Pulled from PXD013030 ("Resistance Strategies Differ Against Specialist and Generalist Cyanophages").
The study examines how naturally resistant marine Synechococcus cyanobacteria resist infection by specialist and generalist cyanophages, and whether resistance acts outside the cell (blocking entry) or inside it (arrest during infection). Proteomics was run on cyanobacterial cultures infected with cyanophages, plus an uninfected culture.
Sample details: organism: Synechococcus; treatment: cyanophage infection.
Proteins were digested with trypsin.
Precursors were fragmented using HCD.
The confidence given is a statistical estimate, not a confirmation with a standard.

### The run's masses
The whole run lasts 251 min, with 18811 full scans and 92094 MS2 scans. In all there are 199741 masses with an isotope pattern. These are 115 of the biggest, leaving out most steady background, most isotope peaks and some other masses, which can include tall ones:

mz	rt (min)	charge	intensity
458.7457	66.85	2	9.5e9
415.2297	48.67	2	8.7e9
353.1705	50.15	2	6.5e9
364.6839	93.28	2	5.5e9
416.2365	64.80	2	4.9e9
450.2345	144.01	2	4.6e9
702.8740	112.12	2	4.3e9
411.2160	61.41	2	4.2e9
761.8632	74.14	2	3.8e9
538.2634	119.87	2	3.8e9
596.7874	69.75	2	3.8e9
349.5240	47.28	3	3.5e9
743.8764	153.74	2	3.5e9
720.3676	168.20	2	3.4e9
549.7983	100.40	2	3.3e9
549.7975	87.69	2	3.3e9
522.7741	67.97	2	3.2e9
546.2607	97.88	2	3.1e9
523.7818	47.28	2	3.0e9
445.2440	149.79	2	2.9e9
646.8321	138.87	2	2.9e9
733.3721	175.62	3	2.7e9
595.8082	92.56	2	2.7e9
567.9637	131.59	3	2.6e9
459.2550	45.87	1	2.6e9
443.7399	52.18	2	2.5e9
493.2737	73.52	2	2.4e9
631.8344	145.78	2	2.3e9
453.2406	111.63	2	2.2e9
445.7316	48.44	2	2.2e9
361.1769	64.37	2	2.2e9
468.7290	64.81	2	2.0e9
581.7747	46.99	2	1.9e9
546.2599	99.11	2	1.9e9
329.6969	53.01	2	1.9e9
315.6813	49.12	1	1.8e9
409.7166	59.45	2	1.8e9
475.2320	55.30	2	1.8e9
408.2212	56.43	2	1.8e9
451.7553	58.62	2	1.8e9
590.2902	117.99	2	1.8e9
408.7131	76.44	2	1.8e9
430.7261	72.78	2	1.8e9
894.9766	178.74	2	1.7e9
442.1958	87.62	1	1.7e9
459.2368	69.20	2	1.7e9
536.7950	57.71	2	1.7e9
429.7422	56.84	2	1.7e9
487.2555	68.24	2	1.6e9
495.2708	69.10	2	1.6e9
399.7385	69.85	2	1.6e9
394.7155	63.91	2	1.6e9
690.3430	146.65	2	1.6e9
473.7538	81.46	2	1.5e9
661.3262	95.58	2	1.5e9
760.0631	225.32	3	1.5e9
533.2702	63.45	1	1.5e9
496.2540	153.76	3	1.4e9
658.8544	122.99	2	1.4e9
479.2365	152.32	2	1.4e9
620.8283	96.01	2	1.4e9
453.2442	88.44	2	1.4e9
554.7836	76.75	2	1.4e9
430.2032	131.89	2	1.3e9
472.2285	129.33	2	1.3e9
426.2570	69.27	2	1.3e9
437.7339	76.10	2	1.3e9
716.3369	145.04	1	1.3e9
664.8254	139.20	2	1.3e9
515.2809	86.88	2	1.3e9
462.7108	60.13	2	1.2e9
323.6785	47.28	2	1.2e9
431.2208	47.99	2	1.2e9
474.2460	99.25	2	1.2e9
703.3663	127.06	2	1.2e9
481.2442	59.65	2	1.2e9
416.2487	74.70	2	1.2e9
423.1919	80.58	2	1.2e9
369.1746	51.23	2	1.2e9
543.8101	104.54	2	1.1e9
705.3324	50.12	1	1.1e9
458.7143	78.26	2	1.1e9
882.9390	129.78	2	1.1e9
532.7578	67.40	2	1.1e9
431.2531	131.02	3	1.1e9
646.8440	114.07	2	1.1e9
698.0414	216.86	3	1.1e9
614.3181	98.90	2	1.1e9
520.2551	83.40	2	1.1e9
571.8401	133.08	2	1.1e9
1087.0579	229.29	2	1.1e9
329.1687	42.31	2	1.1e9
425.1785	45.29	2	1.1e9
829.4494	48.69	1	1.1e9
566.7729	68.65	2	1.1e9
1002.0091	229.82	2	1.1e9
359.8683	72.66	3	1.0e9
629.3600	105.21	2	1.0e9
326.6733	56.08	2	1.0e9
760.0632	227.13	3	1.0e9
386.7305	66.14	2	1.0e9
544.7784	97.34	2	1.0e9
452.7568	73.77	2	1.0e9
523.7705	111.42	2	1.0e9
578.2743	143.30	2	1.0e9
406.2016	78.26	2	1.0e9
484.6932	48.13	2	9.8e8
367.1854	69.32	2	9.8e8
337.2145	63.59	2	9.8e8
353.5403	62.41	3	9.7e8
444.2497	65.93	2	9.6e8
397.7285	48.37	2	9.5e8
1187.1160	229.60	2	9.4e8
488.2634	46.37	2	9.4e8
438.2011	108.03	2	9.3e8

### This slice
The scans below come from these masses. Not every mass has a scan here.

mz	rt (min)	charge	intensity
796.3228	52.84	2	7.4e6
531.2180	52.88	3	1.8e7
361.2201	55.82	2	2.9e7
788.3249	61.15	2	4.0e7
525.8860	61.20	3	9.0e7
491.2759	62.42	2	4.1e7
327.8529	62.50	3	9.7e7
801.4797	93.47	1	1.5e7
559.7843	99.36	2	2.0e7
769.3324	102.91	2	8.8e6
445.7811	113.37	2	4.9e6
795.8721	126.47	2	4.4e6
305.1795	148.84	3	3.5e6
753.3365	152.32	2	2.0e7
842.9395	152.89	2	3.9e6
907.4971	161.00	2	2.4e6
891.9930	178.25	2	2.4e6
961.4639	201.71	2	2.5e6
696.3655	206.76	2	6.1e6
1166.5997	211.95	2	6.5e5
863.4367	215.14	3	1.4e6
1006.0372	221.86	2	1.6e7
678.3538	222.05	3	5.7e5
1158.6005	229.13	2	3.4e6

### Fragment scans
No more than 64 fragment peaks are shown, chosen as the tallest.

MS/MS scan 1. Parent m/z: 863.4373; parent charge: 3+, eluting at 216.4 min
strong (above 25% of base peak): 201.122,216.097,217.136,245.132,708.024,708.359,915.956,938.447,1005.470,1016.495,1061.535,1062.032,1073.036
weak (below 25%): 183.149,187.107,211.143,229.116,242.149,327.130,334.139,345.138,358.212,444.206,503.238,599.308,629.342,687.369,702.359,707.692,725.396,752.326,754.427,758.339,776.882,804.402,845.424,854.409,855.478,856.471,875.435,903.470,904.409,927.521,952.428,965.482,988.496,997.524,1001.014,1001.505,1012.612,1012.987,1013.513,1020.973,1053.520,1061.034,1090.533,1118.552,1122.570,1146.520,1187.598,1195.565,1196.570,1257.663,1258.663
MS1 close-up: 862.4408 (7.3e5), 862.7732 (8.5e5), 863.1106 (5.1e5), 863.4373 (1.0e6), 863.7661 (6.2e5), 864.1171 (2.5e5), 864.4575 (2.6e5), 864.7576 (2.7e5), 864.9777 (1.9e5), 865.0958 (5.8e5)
Peaks accounted for: -
Suggested sequence: not identified

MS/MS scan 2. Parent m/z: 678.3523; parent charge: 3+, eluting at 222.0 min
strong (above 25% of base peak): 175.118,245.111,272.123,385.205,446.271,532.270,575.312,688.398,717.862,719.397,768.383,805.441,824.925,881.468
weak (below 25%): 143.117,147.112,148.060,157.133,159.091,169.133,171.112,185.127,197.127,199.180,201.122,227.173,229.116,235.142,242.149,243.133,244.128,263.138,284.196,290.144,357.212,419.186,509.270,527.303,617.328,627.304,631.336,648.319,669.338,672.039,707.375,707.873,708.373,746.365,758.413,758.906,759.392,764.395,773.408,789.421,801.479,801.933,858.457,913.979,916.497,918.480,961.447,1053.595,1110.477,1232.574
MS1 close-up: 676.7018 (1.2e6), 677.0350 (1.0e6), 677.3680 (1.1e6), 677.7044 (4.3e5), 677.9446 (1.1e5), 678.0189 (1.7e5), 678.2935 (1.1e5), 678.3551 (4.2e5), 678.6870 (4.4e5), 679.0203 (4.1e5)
Peaks accounted for:
175.118 y1 +R
446.271 y4 +GIT
575.312 y5 +E
688.398 y6 +L
801.479 y7 +I
916.497 y8 +D
669.338 y12²⁺
717.862 y13²⁺ +P
768.383 y14²⁺ +T
824.925 y15²⁺ +I
881.468 y16²⁺ +L
272.123 b3 +DGV
385.205 b4 +L
1232.574 b12
244.128 a3
357.212 a4
143.117 GI-CO internal
171.112 GI internal
199.180 LI-CO internal
201.122 DI-CO internal
227.173 LI internal
229.116 DI internal
243.133 LE internal
Suggested sequence: DGVLITPGVDQDILEGITR plus a sodium ion in place of a proton (+21.982 Da), site not determined
How sure: 0.90

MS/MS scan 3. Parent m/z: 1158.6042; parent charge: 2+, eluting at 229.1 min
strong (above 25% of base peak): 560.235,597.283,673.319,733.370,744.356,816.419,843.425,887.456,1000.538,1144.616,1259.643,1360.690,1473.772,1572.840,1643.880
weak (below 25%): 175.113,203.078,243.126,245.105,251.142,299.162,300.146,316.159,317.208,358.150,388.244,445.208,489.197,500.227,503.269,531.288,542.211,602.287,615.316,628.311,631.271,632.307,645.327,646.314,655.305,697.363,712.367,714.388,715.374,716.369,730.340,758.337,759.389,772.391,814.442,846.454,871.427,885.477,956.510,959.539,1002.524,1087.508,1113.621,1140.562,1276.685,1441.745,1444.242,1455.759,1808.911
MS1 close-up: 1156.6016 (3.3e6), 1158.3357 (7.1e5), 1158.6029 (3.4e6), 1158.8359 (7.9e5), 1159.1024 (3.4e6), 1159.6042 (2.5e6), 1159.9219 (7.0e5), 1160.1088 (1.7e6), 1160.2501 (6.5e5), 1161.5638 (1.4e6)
Peaks accounted for:
733.370 y7
846.454 y8 +I
959.539 y9 +L
1144.616 y11 +GQ
1259.643 y12 +N(+0.98)
1360.690 y13 +T
1473.772 y14 +L
1572.840 y15 +V
1643.880 y16 +A
445.208 b4
560.235 b5 +D
673.319 b6 +I
744.356 b7 +A
843.425 b8 +V
956.510 b9 +L
1455.759 y14-H2O
655.305 b6-H2O
645.327 a6
489.197 MLED internal
Suggested sequence: AMLEDIAVLTN(+0.98)GQLITEDAGLK
How sure: 0.99

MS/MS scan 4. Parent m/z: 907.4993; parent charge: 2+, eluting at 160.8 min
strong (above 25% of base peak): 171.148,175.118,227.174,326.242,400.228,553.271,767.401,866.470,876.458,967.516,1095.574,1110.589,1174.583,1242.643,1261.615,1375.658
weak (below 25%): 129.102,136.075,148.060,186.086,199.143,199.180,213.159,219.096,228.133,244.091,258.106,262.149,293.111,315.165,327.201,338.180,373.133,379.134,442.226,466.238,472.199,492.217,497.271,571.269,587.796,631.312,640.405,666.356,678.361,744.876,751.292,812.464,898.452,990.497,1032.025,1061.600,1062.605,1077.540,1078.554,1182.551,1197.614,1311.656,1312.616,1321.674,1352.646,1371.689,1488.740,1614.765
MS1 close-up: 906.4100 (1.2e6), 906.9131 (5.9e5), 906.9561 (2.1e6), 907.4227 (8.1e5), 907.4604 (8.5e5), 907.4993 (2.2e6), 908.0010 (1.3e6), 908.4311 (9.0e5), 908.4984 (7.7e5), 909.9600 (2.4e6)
Peaks accounted for:
175.118 y1 +R
262.149 y2 +S
678.361 y6
876.458 y8 +PT
990.497 y9 +N
1077.540 y10 +S
1174.583 y11 +P
587.796 y11²⁺
1261.615 y12 +S
631.312 y12²⁺
1375.658 y13 +N
1488.740 y14 +L
744.876 y14²⁺
227.174 b2 +LL
326.242 b3 +V
640.405 b6 +LNS
812.464 y8-CH4SO
1110.589 y11-CH4SO
1197.614 y12-CH4SO
1311.656 y13-CH4SO
199.180 a2
315.165 LNS internal
327.201 VLN internal
Suggested sequence: LLVLNSPSNPTGM(+15.99)VLSR
How sure: 0.90

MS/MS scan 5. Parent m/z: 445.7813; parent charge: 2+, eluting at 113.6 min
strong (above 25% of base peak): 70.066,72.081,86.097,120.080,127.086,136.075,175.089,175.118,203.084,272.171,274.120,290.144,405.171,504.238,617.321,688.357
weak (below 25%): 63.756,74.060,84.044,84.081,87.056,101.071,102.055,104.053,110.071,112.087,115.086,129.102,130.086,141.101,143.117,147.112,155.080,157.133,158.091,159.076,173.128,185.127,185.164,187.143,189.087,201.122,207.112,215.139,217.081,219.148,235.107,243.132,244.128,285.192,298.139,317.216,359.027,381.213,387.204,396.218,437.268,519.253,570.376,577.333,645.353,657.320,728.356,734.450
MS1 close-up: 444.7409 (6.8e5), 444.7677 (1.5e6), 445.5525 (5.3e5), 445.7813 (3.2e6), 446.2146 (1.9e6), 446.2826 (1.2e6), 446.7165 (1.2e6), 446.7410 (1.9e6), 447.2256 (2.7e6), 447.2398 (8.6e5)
Peaks accounted for:
175.118 y1 +R
734.450 y6
158.091 y1-NH3
437.268 prec-NH3²⁺
86.097 imm. L/I
112.087 imm. R-NH3
136.075 imm. Y
Suggested sequence: RLLGYLR
How sure: 0.75

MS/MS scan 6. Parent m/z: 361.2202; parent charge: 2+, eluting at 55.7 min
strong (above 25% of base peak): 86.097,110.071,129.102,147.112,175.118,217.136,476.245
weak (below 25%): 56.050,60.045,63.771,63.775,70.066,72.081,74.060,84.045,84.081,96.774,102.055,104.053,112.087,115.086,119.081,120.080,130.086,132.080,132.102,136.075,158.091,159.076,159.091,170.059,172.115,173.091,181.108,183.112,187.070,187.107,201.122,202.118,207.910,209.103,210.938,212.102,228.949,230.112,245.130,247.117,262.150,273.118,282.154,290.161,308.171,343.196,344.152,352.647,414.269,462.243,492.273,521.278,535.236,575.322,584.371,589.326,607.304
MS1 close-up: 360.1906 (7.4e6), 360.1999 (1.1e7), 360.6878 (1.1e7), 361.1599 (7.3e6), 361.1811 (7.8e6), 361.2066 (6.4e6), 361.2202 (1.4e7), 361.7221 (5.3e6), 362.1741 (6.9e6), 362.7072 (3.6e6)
Peaks accounted for:
147.112 y1 +K
414.269 y4 +PGI
584.371 y6 +AV
209.103 b2 +HA
308.171 b3 +V
462.243 b5 +PG
575.322 b6 +I
129.102 y1-H2O
130.086 y1-NH3
290.161 b3-H2O
181.108 a2
70.066 imm. P
72.081 imm. V
84.081 imm. K-NH3
86.097 imm. L/I
110.071 imm. H
Suggested sequence: HAVPGIK
How sure: 0.90

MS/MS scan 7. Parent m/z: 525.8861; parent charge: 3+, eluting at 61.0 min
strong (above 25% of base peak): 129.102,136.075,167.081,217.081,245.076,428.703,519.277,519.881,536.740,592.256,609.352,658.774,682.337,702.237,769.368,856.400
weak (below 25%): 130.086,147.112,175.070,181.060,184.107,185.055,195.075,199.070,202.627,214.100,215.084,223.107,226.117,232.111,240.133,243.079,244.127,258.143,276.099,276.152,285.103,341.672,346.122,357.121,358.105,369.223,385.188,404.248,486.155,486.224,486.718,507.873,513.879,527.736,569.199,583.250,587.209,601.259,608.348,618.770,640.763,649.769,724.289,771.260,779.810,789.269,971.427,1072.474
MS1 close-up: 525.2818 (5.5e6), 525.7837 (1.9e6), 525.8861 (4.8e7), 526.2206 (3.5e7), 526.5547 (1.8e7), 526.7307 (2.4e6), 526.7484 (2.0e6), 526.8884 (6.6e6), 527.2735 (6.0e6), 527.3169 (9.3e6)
Peaks accounted for:
147.112 y1 +K
276.152 y2 +E
404.248 y3 +K
202.627 y3²⁺
519.277 y4 +D
682.337 y5 +Y
341.672 y5²⁺
769.368 y6 +S
385.188 y6²⁺
856.400 y7 +S
428.703 y7²⁺
971.427 y8 +D
1072.474 y9 +T
536.740 y9²⁺
601.259 y10²⁺ +E
658.774 y11²⁺ +D
724.289 y12²⁺ +M
129.102 y1-H2O
130.086 y1-NH3
258.143 y2-H2O
527.736 y9-H2O²⁺
592.256 y10-H2O²⁺
649.769 y11-H2O²⁺
243.079 b2-NH3
357.121 b3-H2O
358.105 b3-NH3
587.209 b5-H2O
702.237 b6-H2O
789.269 b7-H2O
232.111 a2
519.881 prec-H2O³⁺
175.070 SS internal
199.070 TD-H2O internal
217.081 TD internal
244.127 DK internal
245.076 DE internal
346.122 DET internal
136.075 imm. Y
Suggested sequence: QMDETDSSYDKEK
How sure: 0.99

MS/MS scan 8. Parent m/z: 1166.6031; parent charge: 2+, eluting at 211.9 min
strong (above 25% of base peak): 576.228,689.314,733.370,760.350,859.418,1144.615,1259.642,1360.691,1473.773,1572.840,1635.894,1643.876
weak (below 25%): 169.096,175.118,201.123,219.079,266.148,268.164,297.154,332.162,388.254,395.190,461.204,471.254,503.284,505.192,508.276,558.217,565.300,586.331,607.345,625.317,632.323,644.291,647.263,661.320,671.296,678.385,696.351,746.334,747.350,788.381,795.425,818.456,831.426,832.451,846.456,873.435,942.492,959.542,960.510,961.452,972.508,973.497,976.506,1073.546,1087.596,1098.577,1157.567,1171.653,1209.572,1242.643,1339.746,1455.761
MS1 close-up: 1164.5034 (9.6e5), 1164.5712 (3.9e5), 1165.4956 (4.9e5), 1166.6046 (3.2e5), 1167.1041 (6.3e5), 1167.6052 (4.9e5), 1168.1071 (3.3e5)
Against scan 3, the neutral mass is about 16.00 Da heavier. Recurring here: scan 3's y8, y9, y11, y12, y13, y14, y15 and y16. Shifted by that mass: that scan's b4 to 461.204, b5 to 576.228, b6 to 689.314, b7 to 760.350, b8 to 859.418.
Peaks accounted for:
388.254 y4
503.284 y5 +D
632.323 y6 +E
733.370 y7 +T
846.456 y8 +I
959.542 y9 +L
1087.596 y10 +Q
1144.615 y11 +G
1259.642 y12 +N(+0.98)
1360.691 y13 +T
1473.773 y14 +L
1572.840 y15 +V
1643.876 y16 +A
219.079 b2 +AM(+15.99)
332.162 b3 +L
461.204 b4 +E
576.228 b5 +D
689.314 b6 +I
760.350 b7 +A
859.418 b8 +V
972.508 b9 +L
1073.546 b10 +T
1455.761 y14-H2O
268.164 b3-CH4SO
558.217 b5-H2O
625.317 b6-CH4SO
696.351 b7-CH4SO
795.425 b8-CH4SO
661.320 a6
831.426 a8
505.192 M(+15.99)LED internal
Suggested sequence: AM(+15.99)LEDIAVLTN(+0.98)GQLITEDAGLK
How sure: 0.99

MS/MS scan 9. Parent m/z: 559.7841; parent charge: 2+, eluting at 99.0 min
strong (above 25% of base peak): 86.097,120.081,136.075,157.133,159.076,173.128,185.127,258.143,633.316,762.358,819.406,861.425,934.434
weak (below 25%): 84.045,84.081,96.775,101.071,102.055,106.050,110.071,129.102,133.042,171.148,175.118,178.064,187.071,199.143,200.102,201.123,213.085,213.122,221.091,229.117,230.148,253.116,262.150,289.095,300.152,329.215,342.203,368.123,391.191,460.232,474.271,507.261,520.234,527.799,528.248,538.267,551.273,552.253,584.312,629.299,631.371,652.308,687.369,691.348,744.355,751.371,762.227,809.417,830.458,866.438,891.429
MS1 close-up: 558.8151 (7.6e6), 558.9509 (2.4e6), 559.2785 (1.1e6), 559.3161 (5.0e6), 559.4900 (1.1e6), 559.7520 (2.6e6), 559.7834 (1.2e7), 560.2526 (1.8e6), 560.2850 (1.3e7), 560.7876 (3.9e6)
Peaks accounted for:
175.118 y1 +R
262.150 y2 +S
391.191 y3 +E
520.234 y4 +E
633.316 y5 +L
762.358 y6 +E
861.425 y7 +V
159.076 b2 +TG
258.143 b3 +V
744.355 y6-H2O
230.148 a3
551.273 prec-NH3²⁺
342.203 VEL internal
84.045 imm. E-H2O
86.097 imm. L/I
102.055 imm. E
Suggested sequence: TGVVELEESR
How sure: 0.99

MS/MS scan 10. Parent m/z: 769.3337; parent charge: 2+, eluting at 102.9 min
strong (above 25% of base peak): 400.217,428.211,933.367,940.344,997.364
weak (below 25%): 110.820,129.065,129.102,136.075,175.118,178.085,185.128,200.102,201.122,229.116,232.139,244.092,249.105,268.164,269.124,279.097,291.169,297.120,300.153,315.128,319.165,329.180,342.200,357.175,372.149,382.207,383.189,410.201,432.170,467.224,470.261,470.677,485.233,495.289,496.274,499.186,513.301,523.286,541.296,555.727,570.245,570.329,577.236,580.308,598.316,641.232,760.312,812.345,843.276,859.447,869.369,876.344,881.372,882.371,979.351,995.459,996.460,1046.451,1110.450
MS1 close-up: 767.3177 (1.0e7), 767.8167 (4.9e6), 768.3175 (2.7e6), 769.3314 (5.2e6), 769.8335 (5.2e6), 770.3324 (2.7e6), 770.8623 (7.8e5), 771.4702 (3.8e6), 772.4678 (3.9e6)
Peaks accounted for:
175.118 y1 +R
232.139 y2 +G
641.232 y5 +M(+15.99)M(+15.99)D
940.344 y8 +PSD
470.677 y8²⁺
997.364 y9 +G
499.186 y9²⁺
1110.450 y10 +I
555.727 y10²⁺
129.065 b2 +AG
200.102 b3 +A
315.128 b4 +D
428.211 b5 +L
541.296 b6 +I
598.316 b7 +G
577.236 y5-CH4SO
876.344 y8-CH4SO
933.367 y9-CH4SO
979.351 y9-H2O
1046.451 y10-CH4SO
297.120 b4-H2O
410.201 b5-H2O
523.286 b6-H2O
580.308 b7-H2O
400.217 a5
513.301 a6
201.122 DL-CO internal
229.116 DL internal
244.092 GAD internal
268.164 IGP internal
300.153 ADL internal
342.200 DLI internal
357.175 GADL internal
Suggested sequence: AGADLIGPSDM(+15.99)M(+15.99)DGR
How sure: 0.99

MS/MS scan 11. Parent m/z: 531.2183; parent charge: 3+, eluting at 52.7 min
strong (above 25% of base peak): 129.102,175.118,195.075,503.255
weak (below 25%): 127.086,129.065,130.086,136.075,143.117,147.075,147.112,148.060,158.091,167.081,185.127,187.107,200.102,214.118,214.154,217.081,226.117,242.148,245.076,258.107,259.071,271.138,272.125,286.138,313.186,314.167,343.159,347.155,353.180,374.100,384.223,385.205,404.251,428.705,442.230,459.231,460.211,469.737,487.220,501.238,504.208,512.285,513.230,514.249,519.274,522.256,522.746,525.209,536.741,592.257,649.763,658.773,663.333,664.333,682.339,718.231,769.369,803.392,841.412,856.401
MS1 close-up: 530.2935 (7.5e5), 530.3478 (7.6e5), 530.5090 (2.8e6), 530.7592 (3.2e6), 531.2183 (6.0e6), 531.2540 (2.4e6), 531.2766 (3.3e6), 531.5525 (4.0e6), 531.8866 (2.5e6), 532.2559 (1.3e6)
Against scan 7, the neutral mass is about 16.00 Da heavier. The peaks in common include that scan's y3, y4, y5, y6, y7, y7²⁺, y9²⁺ and y11²⁺.
Peaks accounted for:
147.112 y1 +K
404.251 y3 +KE
519.274 y4 +D
682.339 y5 +Y
769.369 y6 +S
856.401 y7 +S
428.705 y7²⁺
536.741 y9²⁺ +TD
658.773 y11²⁺ +DE
129.102 y1-H2O
130.086 y1-NH3
664.333 y5-H2O
592.257 y10-H2O²⁺
259.071 b2-NH3
374.100 b3-NH3
718.231 b6-H2O
525.209 prec-H2O³⁺
136.075 imm. Y
Suggested sequence: QM(+15.99)DETDSSYDKEK
How sure: 0.99

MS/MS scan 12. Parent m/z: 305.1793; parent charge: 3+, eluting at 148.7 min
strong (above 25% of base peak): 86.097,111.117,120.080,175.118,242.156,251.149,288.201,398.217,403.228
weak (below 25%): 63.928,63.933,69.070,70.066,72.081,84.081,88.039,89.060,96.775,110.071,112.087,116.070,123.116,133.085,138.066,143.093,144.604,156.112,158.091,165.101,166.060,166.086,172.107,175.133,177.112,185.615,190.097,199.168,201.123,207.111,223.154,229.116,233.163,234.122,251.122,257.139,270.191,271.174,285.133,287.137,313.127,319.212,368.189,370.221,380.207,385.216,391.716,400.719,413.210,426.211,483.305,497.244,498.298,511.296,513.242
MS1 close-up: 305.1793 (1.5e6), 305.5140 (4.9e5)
Peaks accounted for:
175.118 y1 +R
288.201 y2 +L
144.604 y2²⁺
403.228 y3 +D
251.149 b2 +HI
511.296 b4 +LF
158.091 y1-NH3
270.191 y2-H2O
271.174 y2-NH3
385.216 y3-H2O
223.154 a2
483.305 a4
201.123 DL-CO internal
229.116 DL internal
86.097 imm. L/I
88.039 imm. D
110.071 imm. H
112.087 imm. R-NH3
120.080 imm. F
Suggested sequence: HILFDLR
How sure: 0.55
Competing matches: HIFLDLR (confidence 0.20)

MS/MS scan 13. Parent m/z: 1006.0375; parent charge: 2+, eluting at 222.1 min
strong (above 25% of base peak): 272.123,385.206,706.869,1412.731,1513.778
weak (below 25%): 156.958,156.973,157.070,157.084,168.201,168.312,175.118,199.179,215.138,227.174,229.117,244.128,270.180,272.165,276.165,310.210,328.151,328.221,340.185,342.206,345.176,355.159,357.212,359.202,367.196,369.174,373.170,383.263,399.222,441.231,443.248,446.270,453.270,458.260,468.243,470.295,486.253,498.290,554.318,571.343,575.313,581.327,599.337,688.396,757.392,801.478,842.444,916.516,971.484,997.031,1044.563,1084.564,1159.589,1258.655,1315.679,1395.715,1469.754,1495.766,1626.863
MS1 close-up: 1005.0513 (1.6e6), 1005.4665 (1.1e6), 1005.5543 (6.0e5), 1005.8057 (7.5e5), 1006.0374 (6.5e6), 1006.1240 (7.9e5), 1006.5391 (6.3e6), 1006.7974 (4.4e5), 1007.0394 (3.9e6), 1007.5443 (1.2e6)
Against scan 2, the neutral mass is about 21.97 Da lighter. The peaks in common include that scan's b3, b4, y1, y4, y5, y6 and y7. Shifted by that mass, divided by the ion's charge: scan 2's y13²⁺ to 706.869, y14²⁺ to 757.392.
Peaks accounted for:
175.118 y1 +R
276.165 y2 +T
446.270 y4 +GI
575.313 y5 +E
688.396 y6 +L
801.478 y7 +I
1044.563 y9 +QD
1159.589 y10 +D
1258.655 y11 +V
1315.679 y12 +G
1412.731 y13 +P
706.869 y13²⁺
1513.778 y14 +T
757.392 y14²⁺
1626.863 y15 +I
272.123 b3 +DGV
385.206 b4 +L
498.290 b5 +I
599.337 b6 +T
1395.715 y13-NH3
1495.766 y14-H2O
367.196 b4-H2O
581.327 b6-H2O
244.128 a3
357.212 a4
470.295 a5
571.343 a6
997.031 prec-H2O²⁺
199.179 LI-CO internal
215.138 IT internal
227.174 LI internal
229.117 DI internal
270.180 GVL internal
310.210 LIT-H2O internal
328.221 LIT internal
369.174 PGVD internal
383.263 GVLI internal
Suggested sequence: DGVLITPGVDQDILEGITR
How sure: 0.99

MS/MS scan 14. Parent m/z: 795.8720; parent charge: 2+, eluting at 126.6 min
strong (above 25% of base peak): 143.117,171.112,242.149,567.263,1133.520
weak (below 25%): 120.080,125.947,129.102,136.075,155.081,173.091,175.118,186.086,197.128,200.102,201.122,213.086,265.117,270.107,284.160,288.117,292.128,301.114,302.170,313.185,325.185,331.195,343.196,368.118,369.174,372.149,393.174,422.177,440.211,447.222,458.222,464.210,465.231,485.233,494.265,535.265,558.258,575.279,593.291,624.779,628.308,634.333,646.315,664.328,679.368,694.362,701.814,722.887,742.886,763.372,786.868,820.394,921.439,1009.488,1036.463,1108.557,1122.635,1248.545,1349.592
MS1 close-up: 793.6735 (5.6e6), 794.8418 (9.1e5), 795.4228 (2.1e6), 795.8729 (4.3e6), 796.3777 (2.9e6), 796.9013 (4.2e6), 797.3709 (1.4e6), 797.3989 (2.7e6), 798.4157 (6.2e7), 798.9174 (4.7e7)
Peaks accounted for:
175.118 y1 +R
422.177 y3 +SC(+57.02)
535.265 y4 +I
634.333 y5 +V
763.372 y6 +E
820.394 y7 +G
921.439 y8 +T
1036.463 y9 +D
1133.520 y10 +P
567.263 y10²⁺
1248.545 y11 +D
624.779 y11²⁺
1349.592 y12 +T
171.112 b2 +GL
242.149 b3 +A
343.196 b4 +T
458.222 b5 +D
558.258 y10-H2O²⁺
701.814 y13-H2O²⁺
325.185 b4-H2O
440.211 b5-H2O
143.117 a2
786.868 prec-H2O²⁺
155.081 AT-H2O internal
173.091 AT internal
201.122 IS internal
213.086 DP internal
270.107 ATD-H2O internal
288.117 ATD internal
Suggested sequence: GLATDPDTGEVISC(+57.02)R
How sure: 0.99

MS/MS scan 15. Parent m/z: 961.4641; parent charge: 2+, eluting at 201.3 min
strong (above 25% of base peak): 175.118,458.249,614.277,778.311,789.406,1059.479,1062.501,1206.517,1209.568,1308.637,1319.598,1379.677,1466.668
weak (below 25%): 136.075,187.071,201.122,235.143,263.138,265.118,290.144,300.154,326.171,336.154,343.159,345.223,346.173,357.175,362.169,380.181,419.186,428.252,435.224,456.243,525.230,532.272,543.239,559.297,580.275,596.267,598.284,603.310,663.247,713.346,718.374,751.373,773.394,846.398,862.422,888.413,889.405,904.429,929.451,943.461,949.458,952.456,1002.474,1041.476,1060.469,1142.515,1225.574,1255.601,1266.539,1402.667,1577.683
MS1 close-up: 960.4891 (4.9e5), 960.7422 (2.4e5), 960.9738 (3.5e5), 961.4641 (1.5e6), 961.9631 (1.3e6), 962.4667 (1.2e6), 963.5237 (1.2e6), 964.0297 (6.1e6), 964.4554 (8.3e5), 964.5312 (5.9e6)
Peaks accounted for:
175.118 y1 +R
458.249 y3 +PW
559.297 y4 +T
773.394 y6 +DV
888.413 y7 +N(+0.98)
1059.479 y9 +GN
1206.517 y10 +M(+15.99)
1319.598 y11 +L
1466.668 y12 +F
187.071 b2 +GE
300.154 b3 +L
357.175 b4 +G
456.243 b5 +V
603.310 b6 +F
1041.476 y9-H2O
1142.515 y10-CH4SO
1255.601 y11-CH4SO
1402.667 y12-CH4SO
428.252 a5
929.451 prec-CH4SO²⁺
952.456 prec-H2O²⁺
Suggested sequence: GELGVFLM(+15.99)GNN(+0.98)DVTPWR
How sure: 0.45
Competing matches: GELGVFIM(+15.99)GNN(+0.98)DVTPWR (confidence 0.45)

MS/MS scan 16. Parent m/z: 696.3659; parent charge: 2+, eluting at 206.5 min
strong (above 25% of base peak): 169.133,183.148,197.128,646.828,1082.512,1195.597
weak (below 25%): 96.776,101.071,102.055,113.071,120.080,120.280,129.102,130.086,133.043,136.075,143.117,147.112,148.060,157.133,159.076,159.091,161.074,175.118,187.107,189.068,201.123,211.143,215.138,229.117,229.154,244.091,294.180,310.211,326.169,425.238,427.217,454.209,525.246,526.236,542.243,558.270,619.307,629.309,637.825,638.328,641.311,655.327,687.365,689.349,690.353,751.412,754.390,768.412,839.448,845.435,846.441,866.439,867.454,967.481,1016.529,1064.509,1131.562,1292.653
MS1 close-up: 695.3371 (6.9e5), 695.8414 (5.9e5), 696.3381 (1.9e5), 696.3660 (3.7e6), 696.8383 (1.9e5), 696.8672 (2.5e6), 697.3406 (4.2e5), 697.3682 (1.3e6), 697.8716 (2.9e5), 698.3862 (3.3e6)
Peaks accounted for:
147.112 y1 +K
294.180 y2 +F
454.209 y3 +C(+57.02)
525.246 y4 +A
638.328 y5 +L
751.412 y6 +L
866.439 y7 +D
967.481 y8 +T
1082.512 y9 +D
1195.597 y10 +L
1292.653 y11 +P
646.828 y11²⁺
197.128 b2 +VP
310.211 b3 +L
425.238 b4 +D
641.311 b6 +TD
754.390 b7 +L
129.102 y1-H2O
130.086 y1-NH3
1064.509 y9-H2O
637.825 y11-H2O²⁺
169.133 a2
183.148 PL-CO internal
201.123 LD-CO internal
211.143 PL internal
229.117 LD internal
326.169 PLD internal
427.217 PLDT internal
542.243 PLDTD internal
655.327 PLDTDL internal
120.080 imm. F
133.043 imm. C(cam)
Suggested sequence: VPLDTDLLAC(+57.02)FK
How sure: 0.99

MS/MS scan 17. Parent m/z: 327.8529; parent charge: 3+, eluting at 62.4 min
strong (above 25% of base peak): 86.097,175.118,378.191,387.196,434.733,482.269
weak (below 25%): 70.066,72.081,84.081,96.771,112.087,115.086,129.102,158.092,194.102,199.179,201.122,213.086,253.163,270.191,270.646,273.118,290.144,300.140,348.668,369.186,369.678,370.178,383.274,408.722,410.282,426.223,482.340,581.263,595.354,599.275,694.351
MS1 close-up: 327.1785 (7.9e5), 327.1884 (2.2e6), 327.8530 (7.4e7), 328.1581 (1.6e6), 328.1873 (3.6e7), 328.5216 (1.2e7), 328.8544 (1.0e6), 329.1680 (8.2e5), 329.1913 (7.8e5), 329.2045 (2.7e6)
Peaks accounted for:
175.118 y1 +R
290.144 y2 +D
387.196 y3 +P
194.102 y3²⁺
599.275 y5 +PD
300.140 y5²⁺
378.191 y6²⁺ +R
434.733 y7²⁺ +I
383.274 b3 +LIR
595.354 b5 +PD
158.092 y1-NH3
273.118 y2-NH3
369.186 y3-H2O
581.263 y5-H2O
369.678 y6-NH3²⁺
426.223 y7-NH3²⁺
199.179 a2
213.086 PD internal
270.191 IR internal
482.269 IRPD internal
70.066 imm. P
86.097 imm. L/I
112.087 imm. R-NH3
Suggested sequence: LIRPDPDR
How sure: 0.99

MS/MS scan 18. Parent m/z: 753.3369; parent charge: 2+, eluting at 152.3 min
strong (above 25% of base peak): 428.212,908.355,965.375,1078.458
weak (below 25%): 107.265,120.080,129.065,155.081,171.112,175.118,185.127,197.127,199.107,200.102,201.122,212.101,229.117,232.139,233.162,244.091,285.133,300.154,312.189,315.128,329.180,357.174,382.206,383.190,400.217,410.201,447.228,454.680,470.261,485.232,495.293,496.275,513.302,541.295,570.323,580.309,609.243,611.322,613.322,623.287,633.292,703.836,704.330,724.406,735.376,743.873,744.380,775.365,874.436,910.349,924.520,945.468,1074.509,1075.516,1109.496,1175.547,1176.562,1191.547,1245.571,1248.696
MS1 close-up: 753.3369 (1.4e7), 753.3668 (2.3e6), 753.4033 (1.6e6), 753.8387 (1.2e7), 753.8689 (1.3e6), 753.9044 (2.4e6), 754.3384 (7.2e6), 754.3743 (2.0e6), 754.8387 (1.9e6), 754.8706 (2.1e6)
Against scan 10, this peptide measures about 31.99 Da lighter. Recurring here: that scan's b2, b3, b4, b5, b6, y1 and y2. Shifted by that mass, divided by the ion's charge: that scan's y5 to 609.243, y8 to 908.355, y8²⁺ to 454.680, y9 to 965.375, y10 to 1078.458.
Peaks accounted for:
175.118 y1 +R
232.139 y2 +G
609.243 y5 +MMD
908.355 y8 +PSD
454.680 y8²⁺
965.375 y9 +G
1078.458 y10 +I
1191.547 y11 +L
129.065 b2 +AG
200.102 b3 +A
315.128 b4 +D
428.212 b5 +L
541.295 b6 +I
410.201 b5-H2O
580.309 b7-H2O
400.217 a5
513.302 a6
155.081 GP internal
171.112 IG internal
201.122 DL-CO internal
229.117 DL internal
244.091 GAD internal
300.154 ADL internal
357.174 GADL internal
Suggested sequence: AGADLIGPSDMMDGR
How sure: 0.99

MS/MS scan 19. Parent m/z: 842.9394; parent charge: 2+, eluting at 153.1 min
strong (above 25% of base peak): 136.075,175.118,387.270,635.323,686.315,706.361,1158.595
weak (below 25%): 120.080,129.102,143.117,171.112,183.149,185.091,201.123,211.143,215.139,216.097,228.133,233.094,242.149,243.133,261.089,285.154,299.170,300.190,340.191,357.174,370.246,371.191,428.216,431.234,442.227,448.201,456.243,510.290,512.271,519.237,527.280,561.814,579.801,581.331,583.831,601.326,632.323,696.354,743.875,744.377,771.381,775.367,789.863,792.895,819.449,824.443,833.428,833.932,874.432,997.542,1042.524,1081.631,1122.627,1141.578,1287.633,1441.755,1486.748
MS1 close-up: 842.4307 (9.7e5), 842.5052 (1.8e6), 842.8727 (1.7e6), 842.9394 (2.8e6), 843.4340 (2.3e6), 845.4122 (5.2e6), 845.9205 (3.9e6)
Peaks accounted for:
175.118 y1 +R
431.234 y3 +QQ
635.323 y5 +GF
706.361 y6 +A
819.449 y7 +L
1158.595 y10 +PNQ
579.801 y10²⁺
1287.633 y11 +E
171.112 b2 +AV
228.133 b3 +G
285.154 b4 +G
527.280 b6 +LE
1141.578 y10-NH3
143.117 a2
833.932 prec-H2O²⁺
242.149 LAG internal
357.174 GGLE internal
120.080 imm. F
Suggested sequence: AVGGLEPNQLAGFQQR
How sure: 0.99

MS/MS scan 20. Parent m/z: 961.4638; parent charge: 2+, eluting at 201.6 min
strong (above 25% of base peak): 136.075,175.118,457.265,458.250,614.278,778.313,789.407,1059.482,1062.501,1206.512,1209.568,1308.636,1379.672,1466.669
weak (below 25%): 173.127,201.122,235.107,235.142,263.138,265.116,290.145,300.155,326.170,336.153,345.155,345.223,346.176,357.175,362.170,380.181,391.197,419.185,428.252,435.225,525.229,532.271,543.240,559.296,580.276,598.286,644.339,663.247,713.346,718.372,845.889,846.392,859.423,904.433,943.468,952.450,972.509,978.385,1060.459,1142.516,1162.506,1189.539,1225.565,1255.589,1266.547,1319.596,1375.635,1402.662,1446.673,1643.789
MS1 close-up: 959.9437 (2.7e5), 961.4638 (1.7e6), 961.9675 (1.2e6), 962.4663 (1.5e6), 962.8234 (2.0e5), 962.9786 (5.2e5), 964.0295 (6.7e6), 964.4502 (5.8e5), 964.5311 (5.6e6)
Peaks accounted for:
175.118 y1 +R
458.250 y3 +PW
559.296 y4 +T
1059.482 y9
1206.512 y10 +M(+15.99)
1319.596 y11 +L
1466.669 y12 +F
300.155 b3 +GEL
357.175 b4 +G
1142.516 y10-CH4SO
1402.662 y12-CH4SO
859.423 y15-H2O²⁺
952.450 prec-H2O²⁺
Suggested sequence: GELGVFLM(+15.99)GNN(+0.98)DVTPWR
How sure: 0.30
Competing matches: GELGVFIM(+15.99)GNN(+0.98)DVTPWR (confidence 0.30); GELGVFLM(+15.99)GN(+0.98)NDVTPWR (confidence 0.25)

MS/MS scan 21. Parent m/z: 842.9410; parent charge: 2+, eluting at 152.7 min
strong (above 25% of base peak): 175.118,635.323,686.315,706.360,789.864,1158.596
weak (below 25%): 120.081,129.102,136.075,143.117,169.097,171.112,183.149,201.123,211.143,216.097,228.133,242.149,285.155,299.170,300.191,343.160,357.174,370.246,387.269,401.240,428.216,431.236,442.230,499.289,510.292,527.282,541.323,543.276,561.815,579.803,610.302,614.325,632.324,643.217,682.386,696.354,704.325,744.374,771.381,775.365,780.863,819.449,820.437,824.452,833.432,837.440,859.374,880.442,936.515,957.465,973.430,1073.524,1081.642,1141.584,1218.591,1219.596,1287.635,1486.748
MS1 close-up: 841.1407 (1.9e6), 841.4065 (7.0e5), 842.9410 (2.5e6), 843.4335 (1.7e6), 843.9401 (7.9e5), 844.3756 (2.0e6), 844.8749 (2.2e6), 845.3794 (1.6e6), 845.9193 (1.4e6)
The same precursor as scan 19 and at about the same time. Recurring here: scan 19's y1, y3, y5, y6, y7, y10, y10²⁺ and y11.
Peaks accounted for:
175.118 y1 +R
431.236 y3 +QQ
635.323 y5 +GF
706.360 y6 +A
819.449 y7 +L
1158.596 y10 +PNQ
579.803 y10²⁺
1287.635 y11 +E
171.112 b2 +AV
228.133 b3 +G
285.155 b4 +G
527.282 b6 +LE
143.117 a2
499.289 a6
242.149 LAG internal
357.174 GGLE internal
120.081 imm. F
Suggested sequence: AVGGLEPNQLAGFQQR
How sure: 0.99

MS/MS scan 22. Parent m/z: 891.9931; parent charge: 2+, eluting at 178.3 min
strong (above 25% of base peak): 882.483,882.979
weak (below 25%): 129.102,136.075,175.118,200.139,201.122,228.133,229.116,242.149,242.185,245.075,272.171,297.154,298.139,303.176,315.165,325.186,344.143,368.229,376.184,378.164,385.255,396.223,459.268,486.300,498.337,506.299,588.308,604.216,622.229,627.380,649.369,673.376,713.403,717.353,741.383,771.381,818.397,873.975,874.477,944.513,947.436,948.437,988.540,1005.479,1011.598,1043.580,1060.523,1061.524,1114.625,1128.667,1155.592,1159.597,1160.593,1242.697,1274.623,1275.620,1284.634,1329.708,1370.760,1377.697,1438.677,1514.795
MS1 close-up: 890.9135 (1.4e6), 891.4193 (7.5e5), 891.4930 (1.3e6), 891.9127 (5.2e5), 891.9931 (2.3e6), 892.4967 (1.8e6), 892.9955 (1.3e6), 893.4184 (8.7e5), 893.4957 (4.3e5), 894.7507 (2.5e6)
Peaks accounted for:
175.118 y1 +R
385.255 y3 +PI
498.337 y4 +L
627.380 y5 +E
1011.598 y8 +RLD
506.299 y8²⁺
713.403 y12²⁺
228.133 b2 +QV
771.381 b7
1155.592 b10 +RLD
1284.634 b11 +E
368.229 y3-NH3
200.139 a2
882.483 prec-H2O²⁺
882.979 prec-NH3²⁺
201.122 TV internal
229.116 VE internal
245.075 DE internal
Suggested sequence: QVETVVDRLDELPIR isolated at M+1
How sure: 0.99

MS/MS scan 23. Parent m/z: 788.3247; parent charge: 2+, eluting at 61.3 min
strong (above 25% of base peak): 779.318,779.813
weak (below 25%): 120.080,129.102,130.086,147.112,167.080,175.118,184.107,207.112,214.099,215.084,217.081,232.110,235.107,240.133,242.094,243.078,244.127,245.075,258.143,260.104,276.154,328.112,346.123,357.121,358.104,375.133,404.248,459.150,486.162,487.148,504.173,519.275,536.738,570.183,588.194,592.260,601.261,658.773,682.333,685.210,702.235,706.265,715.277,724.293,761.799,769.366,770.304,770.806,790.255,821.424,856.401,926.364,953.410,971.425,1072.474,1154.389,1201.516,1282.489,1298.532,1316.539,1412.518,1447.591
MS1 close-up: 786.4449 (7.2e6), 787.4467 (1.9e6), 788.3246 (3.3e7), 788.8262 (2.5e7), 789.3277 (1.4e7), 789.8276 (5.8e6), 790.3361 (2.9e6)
The same neutral mass as scan 7, at another charge and at about the same time. The peaks in common include that scan's y6, y7, y8, y9, y9²⁺, y10²⁺, y11²⁺ and y12²⁺.
Peaks accounted for:
147.112 y1 +K
276.154 y2 +E
404.248 y3 +K
519.275 y4 +D
682.333 y5 +Y
769.366 y6 +S
856.401 y7 +S
971.425 y8 +D
1072.474 y9 +T
536.738 y9²⁺
1201.516 y10 +E
601.261 y10²⁺
1316.539 y11 +D
658.773 y11²⁺
1447.591 y12 +M
724.293 y12²⁺
260.104 b2 +QM
375.133 b3 +D
504.173 b4 +E
715.277 b12²⁺
129.102 y1-H2O
130.086 y1-NH3
258.143 y2-H2O
953.410 y8-H2O
592.260 y10-H2O²⁺
1298.532 y11-H2O
242.094 b2-H2O
243.078 b2-NH3
357.121 b3-H2O
358.104 b3-NH3
486.162 b4-H2O
487.148 b4-NH3
588.194 b5-NH3
702.235 b6-H2O
790.255 b7-NH3
1154.389 b10-H2O
1282.489 b11-H2O
1412.518 b12-NH3
706.265 b12-H2O²⁺
232.110 a2
779.318 prec-H2O²⁺
779.813 prec-NH3²⁺
217.081 TD internal
244.127 DK internal
245.075 DE internal
328.112 DET-H2O internal
346.123 DET internal
Suggested sequence: QMDETDSSYDKEK
How sure: 0.99

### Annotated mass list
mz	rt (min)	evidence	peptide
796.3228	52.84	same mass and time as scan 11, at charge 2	QM(+15.99)DETDSSYDKEK
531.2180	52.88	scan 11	QM(+15.99)DETDSSYDKEK
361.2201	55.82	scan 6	HAVPGIK
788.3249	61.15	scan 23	QMDETDSSYDKEK
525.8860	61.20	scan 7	QMDETDSSYDKEK
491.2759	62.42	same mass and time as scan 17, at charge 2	LIRPDPDR
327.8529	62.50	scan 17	LIRPDPDR
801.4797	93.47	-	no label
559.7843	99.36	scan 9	TGVVELEESR
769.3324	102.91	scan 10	AGADLIGPSDM(+15.99)M(+15.99)DGR
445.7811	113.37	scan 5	RLLGYLR (uncertain)
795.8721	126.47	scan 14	GLATDPDTGEVISC(+57.02)R
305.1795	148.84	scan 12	HILFDLR (uncertain)
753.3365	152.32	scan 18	AGADLIGPSDMMDGR
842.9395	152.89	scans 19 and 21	AVGGLEPNQLAGFQQR
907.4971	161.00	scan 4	LLVLNSPSNPTGM(+15.99)VLSR
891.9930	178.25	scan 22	QVETVVDRLDELPIR isolated at M+1
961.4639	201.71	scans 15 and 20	GELGVFLM(+15.99)GNN(+0.98)DVTPWR (I or L uncertain)
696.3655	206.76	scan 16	VPLDTDLLAC(+57.02)FK
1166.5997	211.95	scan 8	AM(+15.99)LEDIAVLTN(+0.98)GQLITEDAGLK
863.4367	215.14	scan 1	no label
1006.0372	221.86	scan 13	DGVLITPGVDQDILEGITR
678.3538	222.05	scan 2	DGVLITPGVDQDILEGITR and a sodium ion in place of a proton (+21.982 Da), position not fixed by the fragments
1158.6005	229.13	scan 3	AMLEDIAVLTN(+0.98)GQLITEDAGLK